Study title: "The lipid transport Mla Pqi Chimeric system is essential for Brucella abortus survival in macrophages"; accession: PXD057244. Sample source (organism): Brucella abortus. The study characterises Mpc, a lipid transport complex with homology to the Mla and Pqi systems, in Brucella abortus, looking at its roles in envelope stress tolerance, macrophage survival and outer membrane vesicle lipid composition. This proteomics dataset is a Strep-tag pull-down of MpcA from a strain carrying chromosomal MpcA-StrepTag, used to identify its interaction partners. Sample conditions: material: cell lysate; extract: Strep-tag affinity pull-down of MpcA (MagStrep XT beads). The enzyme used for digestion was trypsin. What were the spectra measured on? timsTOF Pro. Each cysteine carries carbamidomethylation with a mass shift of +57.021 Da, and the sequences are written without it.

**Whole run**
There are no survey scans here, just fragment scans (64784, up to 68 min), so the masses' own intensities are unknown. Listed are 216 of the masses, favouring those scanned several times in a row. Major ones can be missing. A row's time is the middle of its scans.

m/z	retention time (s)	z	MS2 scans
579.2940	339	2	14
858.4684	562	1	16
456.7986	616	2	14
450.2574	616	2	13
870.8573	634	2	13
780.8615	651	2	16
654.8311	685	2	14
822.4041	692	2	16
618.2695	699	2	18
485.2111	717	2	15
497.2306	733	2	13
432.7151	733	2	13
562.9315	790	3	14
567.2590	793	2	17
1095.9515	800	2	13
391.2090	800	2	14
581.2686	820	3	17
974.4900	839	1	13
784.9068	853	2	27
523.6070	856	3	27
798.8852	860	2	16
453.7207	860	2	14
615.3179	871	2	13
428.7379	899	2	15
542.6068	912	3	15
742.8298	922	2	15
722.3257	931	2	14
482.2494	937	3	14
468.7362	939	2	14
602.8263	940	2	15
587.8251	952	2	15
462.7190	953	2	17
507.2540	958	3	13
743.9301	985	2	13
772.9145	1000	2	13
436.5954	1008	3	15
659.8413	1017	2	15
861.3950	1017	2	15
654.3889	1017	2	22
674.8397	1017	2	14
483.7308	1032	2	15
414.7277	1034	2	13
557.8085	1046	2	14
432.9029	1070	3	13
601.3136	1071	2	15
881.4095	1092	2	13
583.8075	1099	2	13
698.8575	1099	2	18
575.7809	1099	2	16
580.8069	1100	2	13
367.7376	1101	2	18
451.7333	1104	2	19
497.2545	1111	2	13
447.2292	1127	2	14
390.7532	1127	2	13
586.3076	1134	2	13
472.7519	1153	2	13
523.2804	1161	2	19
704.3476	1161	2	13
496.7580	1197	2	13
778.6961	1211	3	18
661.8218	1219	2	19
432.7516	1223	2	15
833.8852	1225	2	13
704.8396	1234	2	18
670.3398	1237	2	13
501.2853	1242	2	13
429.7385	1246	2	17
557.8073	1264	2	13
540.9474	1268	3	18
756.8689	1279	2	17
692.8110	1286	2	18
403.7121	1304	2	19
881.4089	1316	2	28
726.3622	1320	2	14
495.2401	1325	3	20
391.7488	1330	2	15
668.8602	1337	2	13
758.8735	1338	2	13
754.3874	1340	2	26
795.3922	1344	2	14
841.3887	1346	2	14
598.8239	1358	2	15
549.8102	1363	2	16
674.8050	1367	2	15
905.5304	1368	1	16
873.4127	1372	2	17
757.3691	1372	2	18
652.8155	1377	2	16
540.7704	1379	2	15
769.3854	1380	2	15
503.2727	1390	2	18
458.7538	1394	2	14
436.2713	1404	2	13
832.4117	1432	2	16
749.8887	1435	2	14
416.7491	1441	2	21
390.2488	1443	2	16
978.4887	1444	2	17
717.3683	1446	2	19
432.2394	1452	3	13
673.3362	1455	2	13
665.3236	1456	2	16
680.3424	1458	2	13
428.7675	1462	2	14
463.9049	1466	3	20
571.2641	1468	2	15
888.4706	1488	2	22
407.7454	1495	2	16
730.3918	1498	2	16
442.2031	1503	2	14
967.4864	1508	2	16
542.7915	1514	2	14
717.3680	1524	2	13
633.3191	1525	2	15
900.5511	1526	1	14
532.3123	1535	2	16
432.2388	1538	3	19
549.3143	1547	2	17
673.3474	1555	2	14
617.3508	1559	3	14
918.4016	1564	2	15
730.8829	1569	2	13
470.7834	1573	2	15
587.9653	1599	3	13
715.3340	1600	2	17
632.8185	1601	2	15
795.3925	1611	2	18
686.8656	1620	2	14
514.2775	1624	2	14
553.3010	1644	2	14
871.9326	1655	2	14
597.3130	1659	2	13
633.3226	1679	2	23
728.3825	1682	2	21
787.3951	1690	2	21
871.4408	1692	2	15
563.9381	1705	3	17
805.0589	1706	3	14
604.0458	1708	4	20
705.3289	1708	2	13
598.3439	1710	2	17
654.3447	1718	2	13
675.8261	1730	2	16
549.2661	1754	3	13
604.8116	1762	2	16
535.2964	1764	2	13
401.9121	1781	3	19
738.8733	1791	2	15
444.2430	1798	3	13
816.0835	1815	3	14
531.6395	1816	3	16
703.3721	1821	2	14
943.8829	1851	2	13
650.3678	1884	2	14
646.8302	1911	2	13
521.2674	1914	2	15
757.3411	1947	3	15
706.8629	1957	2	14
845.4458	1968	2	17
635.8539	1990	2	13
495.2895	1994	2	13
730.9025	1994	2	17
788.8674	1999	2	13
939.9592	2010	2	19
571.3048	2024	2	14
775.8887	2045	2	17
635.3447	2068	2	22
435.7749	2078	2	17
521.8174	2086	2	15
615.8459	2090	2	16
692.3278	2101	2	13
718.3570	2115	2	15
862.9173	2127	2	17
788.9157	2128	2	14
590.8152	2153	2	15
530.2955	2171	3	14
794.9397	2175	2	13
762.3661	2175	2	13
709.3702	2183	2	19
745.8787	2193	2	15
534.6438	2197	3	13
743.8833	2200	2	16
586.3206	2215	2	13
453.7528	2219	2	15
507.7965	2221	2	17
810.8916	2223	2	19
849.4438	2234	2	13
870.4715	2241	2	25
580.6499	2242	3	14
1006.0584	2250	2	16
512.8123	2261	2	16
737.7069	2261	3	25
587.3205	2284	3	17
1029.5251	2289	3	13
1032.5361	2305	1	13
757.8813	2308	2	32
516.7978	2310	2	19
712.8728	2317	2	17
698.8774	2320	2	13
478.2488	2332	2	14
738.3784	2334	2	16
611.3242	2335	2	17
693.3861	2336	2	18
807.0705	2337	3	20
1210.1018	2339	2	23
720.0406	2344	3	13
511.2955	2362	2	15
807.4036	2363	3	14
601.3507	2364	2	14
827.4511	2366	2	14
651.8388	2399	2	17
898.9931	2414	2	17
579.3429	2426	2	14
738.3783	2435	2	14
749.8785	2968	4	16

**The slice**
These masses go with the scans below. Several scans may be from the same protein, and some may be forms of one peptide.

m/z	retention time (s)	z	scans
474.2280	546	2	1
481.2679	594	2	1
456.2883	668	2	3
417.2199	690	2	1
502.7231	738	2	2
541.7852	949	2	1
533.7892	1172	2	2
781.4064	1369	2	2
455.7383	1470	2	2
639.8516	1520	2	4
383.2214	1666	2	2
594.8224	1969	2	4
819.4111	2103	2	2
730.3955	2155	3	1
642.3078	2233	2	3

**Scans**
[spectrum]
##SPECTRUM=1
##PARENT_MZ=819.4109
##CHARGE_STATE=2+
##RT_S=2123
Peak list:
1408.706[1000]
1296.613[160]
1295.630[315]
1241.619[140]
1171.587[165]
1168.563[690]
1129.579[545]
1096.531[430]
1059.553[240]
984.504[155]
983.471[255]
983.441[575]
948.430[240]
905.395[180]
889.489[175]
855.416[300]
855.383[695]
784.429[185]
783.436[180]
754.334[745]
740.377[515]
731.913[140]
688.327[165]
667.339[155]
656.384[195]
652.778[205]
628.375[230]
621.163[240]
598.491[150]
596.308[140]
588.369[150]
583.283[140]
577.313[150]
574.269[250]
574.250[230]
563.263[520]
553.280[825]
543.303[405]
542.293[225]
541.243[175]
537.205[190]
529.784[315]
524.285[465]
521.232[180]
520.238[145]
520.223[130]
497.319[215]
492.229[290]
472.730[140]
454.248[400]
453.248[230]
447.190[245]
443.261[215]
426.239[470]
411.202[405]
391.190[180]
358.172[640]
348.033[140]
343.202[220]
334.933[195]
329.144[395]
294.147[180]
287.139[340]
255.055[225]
Candidate sequences:
* TGAIGAAIQTYAESER, 0.99
Peak assignments: {"y13": 1408.706, "y6": 754.334, "y7": 855.383, "y8": 983.441, "y14++": 740.377, "b7-H2O": 524.285, "y9": 1096.531, "y2-NH3": 287.139, "y12": 1295.630, "y8++": 492.229, "b6-H2O": 453.248, "y5-NH3": 574.250, "b7": 542.293, "b4": 343.202, "y3": 391.190, "b9": 783.436, "y4": 520.238}

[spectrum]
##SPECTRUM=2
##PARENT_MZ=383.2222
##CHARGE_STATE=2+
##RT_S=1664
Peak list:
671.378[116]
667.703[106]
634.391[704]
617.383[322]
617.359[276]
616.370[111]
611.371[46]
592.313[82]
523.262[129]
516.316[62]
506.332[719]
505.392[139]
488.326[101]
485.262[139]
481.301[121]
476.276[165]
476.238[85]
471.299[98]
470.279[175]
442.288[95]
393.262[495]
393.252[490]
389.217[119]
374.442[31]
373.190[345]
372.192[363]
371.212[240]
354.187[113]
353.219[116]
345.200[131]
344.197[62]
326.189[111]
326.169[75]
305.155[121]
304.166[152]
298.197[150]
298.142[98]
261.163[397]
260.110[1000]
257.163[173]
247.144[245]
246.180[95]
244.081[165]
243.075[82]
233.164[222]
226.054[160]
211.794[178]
Candidate sequences: no peptide assigned

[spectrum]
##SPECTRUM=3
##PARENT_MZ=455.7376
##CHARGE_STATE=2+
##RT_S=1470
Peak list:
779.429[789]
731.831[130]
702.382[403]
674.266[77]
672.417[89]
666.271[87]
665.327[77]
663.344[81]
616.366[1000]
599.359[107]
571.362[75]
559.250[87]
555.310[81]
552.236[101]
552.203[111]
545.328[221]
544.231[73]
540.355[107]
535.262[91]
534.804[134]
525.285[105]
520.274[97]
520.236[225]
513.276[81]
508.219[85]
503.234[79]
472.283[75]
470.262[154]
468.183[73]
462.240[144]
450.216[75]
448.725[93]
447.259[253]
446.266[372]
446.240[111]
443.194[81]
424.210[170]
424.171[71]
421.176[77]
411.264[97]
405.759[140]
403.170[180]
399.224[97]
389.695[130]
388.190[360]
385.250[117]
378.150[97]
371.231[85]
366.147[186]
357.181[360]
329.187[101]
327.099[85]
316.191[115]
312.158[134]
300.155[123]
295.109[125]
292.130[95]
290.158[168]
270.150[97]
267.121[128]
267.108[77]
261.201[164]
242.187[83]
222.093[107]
Candidate sequences:
* MYAVGEIK, 0.99
Peak assignments: {"y6": 616.366, "y7": 779.429, "y5": 545.328, "b3": 366.147, "b2": 295.109, "internal-GEI": 300.155, "internal-VGEI": 399.224, "y3-H2O": 371.231, "y2-H2O": 242.187}

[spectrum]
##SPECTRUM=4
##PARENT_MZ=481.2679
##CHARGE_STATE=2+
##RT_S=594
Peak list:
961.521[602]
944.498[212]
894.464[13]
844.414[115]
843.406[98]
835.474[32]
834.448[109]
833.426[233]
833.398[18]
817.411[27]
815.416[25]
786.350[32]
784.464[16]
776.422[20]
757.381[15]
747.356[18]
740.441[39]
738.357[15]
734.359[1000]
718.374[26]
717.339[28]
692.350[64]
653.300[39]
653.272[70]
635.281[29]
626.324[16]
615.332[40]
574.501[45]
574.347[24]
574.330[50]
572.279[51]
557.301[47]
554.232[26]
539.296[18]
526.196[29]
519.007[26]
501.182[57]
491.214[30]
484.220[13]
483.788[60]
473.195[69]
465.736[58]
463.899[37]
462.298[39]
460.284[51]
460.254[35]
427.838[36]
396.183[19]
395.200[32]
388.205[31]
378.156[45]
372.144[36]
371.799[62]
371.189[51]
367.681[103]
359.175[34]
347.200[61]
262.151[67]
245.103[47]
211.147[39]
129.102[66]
Candidate sequences:
* KVCNLTAR, 0.99
Peak assignments: {"y6": 734.359, "parent": 961.521, "y7": 833.426, "y6++": 367.681, "y3": 347.200, "y4": 460.284, "y5": 574.330, "y5-NH3": 557.301, "b5": 615.332, "b2-NH3": 211.147, "y6-NH3++": 359.175, "b3": 388.205, "y6-NH3": 717.339, "y7-H2O": 815.416}

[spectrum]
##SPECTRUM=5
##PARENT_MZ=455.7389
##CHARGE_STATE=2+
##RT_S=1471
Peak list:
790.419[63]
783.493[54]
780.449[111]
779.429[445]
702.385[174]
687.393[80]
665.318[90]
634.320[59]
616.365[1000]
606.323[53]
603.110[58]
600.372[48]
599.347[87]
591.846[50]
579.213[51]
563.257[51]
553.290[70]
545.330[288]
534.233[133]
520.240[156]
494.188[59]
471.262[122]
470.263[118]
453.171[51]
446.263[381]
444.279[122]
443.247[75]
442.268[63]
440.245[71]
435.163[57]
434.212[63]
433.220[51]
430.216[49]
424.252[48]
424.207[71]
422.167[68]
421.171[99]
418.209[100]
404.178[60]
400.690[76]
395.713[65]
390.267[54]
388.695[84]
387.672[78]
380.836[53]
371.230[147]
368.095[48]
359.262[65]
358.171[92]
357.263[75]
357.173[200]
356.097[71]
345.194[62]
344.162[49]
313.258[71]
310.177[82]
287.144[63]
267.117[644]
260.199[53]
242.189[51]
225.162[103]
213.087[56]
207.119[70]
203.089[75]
Same precursor as scan 3 and at about the same time. Shared peaks include scan 3's y5, y6 and y7.
Candidate sequences:
* MYAVGEIK, 0.99
Peak assignments: {"y6": 616.365, "a2": 267.117, "y7": 779.429, "y4": 446.263, "y5": 545.330, "y3-H2O": 371.230, "y6-NH3": 599.347, "y2": 260.199}

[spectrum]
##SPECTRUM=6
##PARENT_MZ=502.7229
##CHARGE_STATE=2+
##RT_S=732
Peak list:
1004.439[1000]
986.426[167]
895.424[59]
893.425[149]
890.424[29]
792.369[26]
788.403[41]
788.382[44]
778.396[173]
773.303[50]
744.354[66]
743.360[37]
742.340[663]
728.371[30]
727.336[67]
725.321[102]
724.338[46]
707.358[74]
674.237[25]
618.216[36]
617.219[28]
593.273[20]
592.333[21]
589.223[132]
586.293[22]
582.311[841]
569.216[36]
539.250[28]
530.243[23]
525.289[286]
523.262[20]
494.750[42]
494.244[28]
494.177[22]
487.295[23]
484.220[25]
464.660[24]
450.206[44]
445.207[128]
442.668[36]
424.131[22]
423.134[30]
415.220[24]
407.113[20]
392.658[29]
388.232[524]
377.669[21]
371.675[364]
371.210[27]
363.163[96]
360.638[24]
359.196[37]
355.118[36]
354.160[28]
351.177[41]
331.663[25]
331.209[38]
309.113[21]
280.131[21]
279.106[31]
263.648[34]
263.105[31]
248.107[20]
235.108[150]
Candidate sequences:
* DFCGHGVGR, 0.99
Peak assignments: {"parent": 1004.439, "y6": 582.311, "y7": 742.340, "y4": 388.232, "y7++": 371.675, "y5": 525.289, "a2": 235.108, "a5": 589.223, "y8++": 445.207, "y7-NH3": 725.321, "y7-NH3++": 363.163, "b7": 773.303, "internal-GHGV": 351.177, "y3": 331.209, "internal-CGH": 355.118, "b2": 263.105, "b3": 423.134, "b5": 617.219, "b6": 674.237, "b5++": 309.113}

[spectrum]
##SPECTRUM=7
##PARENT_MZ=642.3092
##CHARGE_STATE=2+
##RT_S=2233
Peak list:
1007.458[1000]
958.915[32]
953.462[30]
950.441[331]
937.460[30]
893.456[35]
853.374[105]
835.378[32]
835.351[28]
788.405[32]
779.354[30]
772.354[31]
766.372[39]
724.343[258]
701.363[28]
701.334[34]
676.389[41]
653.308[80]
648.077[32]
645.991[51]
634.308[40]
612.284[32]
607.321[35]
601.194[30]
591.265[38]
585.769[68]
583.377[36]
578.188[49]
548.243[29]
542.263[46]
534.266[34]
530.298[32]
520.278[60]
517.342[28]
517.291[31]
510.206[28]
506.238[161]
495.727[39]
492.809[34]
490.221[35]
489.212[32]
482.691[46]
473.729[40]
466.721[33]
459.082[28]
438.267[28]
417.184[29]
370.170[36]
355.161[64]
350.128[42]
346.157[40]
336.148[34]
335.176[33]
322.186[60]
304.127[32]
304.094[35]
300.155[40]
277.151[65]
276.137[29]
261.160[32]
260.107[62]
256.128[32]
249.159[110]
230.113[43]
Candidate sequences:
* LYGPEAFEAMR, 0.99
Peak assignments: {"y9": 1007.458, "y8": 950.441, "y6": 724.343, "y4": 506.238, "a2": 249.159, "y7": 853.374, "y5": 653.308, "y10++": 585.769, "b2": 277.151, "internal-GPEA": 355.161, "b5-H2O": 542.263, "y9-NH3++": 495.727, "y8-H2O++": 466.721, "y4-NH3": 489.212, "y7-H2O": 835.378}

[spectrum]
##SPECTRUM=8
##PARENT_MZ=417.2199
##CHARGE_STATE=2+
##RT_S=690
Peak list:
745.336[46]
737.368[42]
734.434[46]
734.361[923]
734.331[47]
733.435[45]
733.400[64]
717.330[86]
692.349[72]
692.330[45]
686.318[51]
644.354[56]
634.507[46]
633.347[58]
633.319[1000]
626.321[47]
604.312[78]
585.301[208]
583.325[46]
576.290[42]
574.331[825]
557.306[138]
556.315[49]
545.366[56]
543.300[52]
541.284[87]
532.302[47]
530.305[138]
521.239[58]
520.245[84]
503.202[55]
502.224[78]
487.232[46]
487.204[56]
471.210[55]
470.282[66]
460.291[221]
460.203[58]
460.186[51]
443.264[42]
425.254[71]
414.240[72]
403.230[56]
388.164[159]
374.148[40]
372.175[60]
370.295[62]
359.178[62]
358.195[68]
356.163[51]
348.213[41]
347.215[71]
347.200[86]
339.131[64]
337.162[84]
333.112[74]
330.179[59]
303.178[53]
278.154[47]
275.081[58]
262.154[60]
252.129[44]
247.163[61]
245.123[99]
Compared with scan 4, the neutral mass is about 128.10 Da lighter. The peaks in common include that scan's y3, y4, y5 and y6. Shifted by that mass: scan 4's b5 to 487.232 (b4 here).
Candidate sequences:
* VCNLTAR, 0.98
Peak assignments: {"y6": 734.361, "y5": 574.331, "y4": 460.291, "internal-CNL": 388.164, "y5-NH3": 557.306, "y3": 347.200, "y6-NH3": 717.330, "y3-NH3": 330.179, "y5-H2O": 556.315, "b4": 487.232, "y4-NH3": 443.264, "b3": 374.148}

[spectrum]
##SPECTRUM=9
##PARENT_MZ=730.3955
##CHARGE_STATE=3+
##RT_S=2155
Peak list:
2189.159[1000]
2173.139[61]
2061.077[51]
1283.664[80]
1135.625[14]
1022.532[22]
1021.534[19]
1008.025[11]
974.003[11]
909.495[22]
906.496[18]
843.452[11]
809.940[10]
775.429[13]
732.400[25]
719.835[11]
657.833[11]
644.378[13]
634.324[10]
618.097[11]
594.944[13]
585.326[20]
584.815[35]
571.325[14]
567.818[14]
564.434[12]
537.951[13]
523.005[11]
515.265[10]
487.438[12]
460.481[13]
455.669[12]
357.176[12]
Candidate sequences: no peptide assigned

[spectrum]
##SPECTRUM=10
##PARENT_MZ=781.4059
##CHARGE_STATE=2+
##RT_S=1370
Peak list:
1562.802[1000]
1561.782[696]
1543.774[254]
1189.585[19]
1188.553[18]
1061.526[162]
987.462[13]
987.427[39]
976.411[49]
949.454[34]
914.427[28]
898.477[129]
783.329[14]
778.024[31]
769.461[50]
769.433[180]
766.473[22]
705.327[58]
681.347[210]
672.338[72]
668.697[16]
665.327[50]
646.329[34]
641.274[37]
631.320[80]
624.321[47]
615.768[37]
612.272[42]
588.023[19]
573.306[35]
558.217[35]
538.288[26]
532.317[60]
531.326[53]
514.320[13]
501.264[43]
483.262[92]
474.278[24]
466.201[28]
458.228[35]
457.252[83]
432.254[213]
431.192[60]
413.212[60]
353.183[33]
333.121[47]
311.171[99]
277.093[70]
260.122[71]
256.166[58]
Candidate sequences:
* SLTAQYEHTVGVTR, 0.99
Peak assignments: {"y4": 432.254, "y12++": 681.347, "y7": 769.433, "y9": 1061.526, "y8": 898.477, "b5-H2O": 483.262, "y12-H2O++": 672.338, "internal-VGV": 256.166, "y5": 531.326, "b5": 501.264, "b6-H2O": 646.329, "y10": 1189.585}

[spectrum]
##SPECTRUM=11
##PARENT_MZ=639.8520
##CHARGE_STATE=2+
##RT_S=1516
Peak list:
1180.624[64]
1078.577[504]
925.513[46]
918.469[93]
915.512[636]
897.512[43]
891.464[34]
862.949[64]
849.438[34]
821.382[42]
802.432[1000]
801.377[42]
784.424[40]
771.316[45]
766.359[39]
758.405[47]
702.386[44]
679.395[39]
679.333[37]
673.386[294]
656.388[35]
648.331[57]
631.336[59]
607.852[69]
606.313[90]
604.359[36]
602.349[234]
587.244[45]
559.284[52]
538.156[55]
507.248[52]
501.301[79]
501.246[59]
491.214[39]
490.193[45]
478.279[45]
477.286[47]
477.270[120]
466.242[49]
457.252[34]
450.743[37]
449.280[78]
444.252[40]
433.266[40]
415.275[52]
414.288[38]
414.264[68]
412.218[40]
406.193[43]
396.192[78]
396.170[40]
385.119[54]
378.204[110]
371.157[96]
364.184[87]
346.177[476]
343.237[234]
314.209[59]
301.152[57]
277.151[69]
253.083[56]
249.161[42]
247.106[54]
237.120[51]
Candidate sequences:
* VTYIEATSAPVK, 0.99
Peak assignments: {"y8": 802.432, "y9": 915.512, "y10": 1078.577, "b3-H2O": 346.177, "y7": 673.386, "y3": 343.237, "y6": 602.349, "b4": 477.270, "internal-TYI": 378.204, "b5": 606.313, "b3": 364.184, "y5": 501.301, "internal-YI": 277.151, "parent-NH3++": 631.336, "internal-YIE": 406.193, "internal-YI-CO": 249.161, "y8-H2O": 784.424}

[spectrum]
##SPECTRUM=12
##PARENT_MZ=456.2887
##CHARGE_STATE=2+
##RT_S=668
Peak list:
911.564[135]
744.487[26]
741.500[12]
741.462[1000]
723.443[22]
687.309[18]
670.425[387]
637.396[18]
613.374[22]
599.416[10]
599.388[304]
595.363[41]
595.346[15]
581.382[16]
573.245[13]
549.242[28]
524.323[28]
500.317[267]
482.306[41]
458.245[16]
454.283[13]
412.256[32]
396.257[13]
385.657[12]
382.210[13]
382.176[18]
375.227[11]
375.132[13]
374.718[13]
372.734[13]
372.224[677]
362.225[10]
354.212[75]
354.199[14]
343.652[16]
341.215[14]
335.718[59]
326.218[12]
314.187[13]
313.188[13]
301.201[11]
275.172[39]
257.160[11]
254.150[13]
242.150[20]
Candidate sequences:
* GIAAVKPGAK, 0.99
Peak assignments: {"y8": 741.462, "y4": 372.224, "y7": 670.425, "y6": 599.388, "y5": 500.317, "parent": 911.564, "y4-H2O": 354.212, "y7++": 335.718, "y3": 275.172, "b5": 412.256, "b3": 242.150, "b4": 313.188, "b9-NH3++": 374.718, "y3-H2O": 257.160}

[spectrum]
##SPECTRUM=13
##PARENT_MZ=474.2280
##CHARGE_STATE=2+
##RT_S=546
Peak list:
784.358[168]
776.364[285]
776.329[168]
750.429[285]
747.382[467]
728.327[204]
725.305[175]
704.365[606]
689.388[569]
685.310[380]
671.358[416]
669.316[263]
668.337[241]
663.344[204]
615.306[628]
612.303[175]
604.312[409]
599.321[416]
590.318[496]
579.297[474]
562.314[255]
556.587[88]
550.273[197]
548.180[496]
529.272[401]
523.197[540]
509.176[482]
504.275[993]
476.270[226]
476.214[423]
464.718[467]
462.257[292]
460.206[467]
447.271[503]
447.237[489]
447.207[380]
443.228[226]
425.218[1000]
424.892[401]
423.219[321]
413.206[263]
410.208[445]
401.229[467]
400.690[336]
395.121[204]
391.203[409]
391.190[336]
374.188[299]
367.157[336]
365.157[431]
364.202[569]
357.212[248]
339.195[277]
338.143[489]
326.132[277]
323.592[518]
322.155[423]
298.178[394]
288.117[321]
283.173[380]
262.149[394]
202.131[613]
Candidate sequences:
* ENAELESR, 0.50
* something else, 0.50
Peak assignments: {"y4": 504.275, "y5-H2O": 615.306, "y6": 704.365, "y2": 262.149, "y3": 391.190}

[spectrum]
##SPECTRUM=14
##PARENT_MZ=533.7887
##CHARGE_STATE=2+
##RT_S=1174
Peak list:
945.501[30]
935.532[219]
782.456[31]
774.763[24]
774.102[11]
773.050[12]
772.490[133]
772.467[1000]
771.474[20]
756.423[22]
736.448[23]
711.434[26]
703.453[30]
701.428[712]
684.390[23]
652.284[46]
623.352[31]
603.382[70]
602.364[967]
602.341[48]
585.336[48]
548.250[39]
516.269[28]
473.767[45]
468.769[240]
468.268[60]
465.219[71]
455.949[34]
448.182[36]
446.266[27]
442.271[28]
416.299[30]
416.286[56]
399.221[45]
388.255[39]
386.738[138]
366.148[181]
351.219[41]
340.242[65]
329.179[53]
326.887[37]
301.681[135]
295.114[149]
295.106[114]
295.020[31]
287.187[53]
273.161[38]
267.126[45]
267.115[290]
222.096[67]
Against scan 5, this peptide measures about 156.10 Da heavier. Moved by the same mass: scan 5's y2 to 416.299 (y3 here), y4 to 602.364 (y5 here), y5 to 701.428 (y6 here), y6 to 772.467 (y7 here), y7 to 935.532 (y8 here).
Candidate sequences:
* MYAVGEIKR, 0.99
Peak assignments: {"y7": 772.467, "y5": 602.364, "y6": 701.428, "a2": 267.115, "y8": 935.532, "b3": 366.148, "b2": 295.114, "y7++": 386.738, "y5++": 301.681, "b4": 465.219, "y8++": 468.268, "y5-NH3": 585.336, "internal-VGEI": 399.221, "y6++": 351.219, "y3": 416.299}

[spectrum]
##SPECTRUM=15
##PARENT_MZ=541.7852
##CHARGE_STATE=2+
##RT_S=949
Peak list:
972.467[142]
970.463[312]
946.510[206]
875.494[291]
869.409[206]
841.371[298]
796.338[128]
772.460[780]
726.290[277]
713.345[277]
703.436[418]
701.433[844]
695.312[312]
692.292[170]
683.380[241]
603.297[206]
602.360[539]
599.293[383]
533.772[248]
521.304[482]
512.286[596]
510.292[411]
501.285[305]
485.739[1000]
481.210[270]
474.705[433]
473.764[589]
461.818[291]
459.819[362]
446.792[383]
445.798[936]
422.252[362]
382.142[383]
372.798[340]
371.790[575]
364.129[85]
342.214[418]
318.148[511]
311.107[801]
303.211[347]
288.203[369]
Against scan 14, this peptide measures about 15.99 Da heavier. Shared peaks include that scan's y5, y6 and y7. Moved by the same mass: scan 14's b2 to 311.107, b3 to 382.142, b4 to 481.210.
Candidate sequences:
* M[+15.9949]YAVGEIKR, 0.99
Peak assignments: {"y6": 701.433, "b2": 311.107, "y7": 772.460, "y5": 602.360, "y6-H2O++": 342.214, "b3": 382.142, "y2": 303.211, "b4": 481.210, "b3-H2O": 364.129}

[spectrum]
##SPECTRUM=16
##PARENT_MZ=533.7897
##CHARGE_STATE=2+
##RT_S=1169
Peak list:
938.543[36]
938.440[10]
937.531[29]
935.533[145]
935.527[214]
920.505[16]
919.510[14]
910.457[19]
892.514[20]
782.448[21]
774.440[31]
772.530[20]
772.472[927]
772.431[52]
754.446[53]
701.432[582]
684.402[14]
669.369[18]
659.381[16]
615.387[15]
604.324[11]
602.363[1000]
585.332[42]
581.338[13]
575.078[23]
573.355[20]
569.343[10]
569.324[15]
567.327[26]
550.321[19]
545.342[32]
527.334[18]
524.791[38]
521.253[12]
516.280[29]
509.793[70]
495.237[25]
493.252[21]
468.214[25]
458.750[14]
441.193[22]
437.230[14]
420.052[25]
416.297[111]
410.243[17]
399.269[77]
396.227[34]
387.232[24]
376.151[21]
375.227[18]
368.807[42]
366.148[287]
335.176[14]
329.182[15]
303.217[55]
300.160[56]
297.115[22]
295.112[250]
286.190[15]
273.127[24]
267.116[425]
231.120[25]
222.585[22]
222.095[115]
Same precursor as scan 14 and at about the same time. The peaks in common include scan 14's b2, b3, y3, y5, y6, y7 and y8.
Candidate sequences:
* MYAVGEIKR, 0.99
Peak assignments: {"y5": 602.363, "y7": 772.472, "y6": 701.432, "a2": 267.116, "b3": 366.148, "b2": 295.112, "y8": 935.533, "y3": 416.297, "y3-NH3": 399.269, "y2": 303.217, "y5-NH3": 585.332, "y4": 545.342, "y4-H2O": 527.334, "y2-NH3": 286.190, "y6-NH3": 684.402}

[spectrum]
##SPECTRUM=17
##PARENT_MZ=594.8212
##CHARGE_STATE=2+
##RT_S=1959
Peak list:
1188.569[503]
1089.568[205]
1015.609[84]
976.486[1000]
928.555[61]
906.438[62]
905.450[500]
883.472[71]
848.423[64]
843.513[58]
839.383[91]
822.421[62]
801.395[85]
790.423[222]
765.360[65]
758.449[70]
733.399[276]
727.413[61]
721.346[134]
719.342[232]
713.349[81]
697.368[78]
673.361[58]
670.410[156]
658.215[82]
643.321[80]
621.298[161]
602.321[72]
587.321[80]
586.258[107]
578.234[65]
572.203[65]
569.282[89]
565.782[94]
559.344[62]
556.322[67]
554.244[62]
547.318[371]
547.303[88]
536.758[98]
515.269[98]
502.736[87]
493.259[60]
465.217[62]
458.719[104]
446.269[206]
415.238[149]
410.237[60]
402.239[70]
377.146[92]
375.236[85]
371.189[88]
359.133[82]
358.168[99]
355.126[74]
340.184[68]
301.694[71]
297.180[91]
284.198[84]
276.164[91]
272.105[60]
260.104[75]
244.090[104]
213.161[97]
Candidate sequences:
* VLADGWTAVTR, 0.99
Peak assignments: {"y9": 976.486, "y8": 905.450, "y5": 547.318, "y6": 733.399, "y7": 790.423, "y4": 446.269, "y10": 1089.568, "b2": 213.161, "y2": 276.164, "y3": 375.236, "b3": 284.198, "internal-DGW": 359.133}

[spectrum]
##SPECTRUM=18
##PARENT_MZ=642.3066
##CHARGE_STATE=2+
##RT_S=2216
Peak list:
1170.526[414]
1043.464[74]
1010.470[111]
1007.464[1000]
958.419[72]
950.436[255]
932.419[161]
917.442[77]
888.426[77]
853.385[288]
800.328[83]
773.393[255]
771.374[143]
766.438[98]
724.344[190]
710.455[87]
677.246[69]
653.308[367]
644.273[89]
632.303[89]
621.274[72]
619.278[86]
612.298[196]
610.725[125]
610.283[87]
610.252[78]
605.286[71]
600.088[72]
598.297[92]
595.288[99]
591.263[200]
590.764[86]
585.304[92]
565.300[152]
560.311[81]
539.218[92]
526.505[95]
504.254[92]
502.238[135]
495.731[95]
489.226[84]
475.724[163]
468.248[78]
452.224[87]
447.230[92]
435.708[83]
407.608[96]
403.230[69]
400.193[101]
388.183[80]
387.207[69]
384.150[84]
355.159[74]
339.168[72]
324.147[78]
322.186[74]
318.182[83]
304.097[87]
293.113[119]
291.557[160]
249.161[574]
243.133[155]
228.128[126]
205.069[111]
The same precursor as scan 7 and at about the same time. Shared peaks include that scan's y5, y6, y7, y8 and y9.
Candidate sequences:
* LYGPEAFEAMR, 0.99
Peak assignments: {"y9": 1007.464, "a2": 249.161, "y10": 1170.526, "y5": 653.308, "y7": 853.385, "y8": 950.436, "y6": 724.344, "y8++": 475.724, "internal-GPEA": 355.159}

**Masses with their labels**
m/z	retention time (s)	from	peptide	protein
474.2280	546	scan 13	ENAELESR (uncertain)	-
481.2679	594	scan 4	KVCNLTAR	map
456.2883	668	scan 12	GIAAVKPGAK	map
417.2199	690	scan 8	VCNLTAR	map
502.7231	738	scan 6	DFCGHGVGR	map
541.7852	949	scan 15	M[+15.9949]YAVGEIKR	map
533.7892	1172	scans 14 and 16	MYAVGEIKR	map
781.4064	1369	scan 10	SLTAQYEHTVGVTR	map
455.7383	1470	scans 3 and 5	MYAVGEIK	map
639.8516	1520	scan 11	VTYIEATSAPVK	map
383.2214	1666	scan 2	unknown	-
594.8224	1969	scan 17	VLADGWTAVTR	map
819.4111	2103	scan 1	TGAIGAAIQTYAESER	map
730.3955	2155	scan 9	unknown	-
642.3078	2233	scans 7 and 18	LYGPEAFEAMR	map

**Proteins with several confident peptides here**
- Scans 1, 3, 4, 5, 6, 7, 8, 10, 11, 12, 14, 15, 16, 17 and 18: 11 peptides of Methionine aminopeptidase (map, Q57CL4). These scans cover residues 2-13, 20-38, 125-133, 149-174, 180-188, 229-239 and 242-255 of its 275 residues.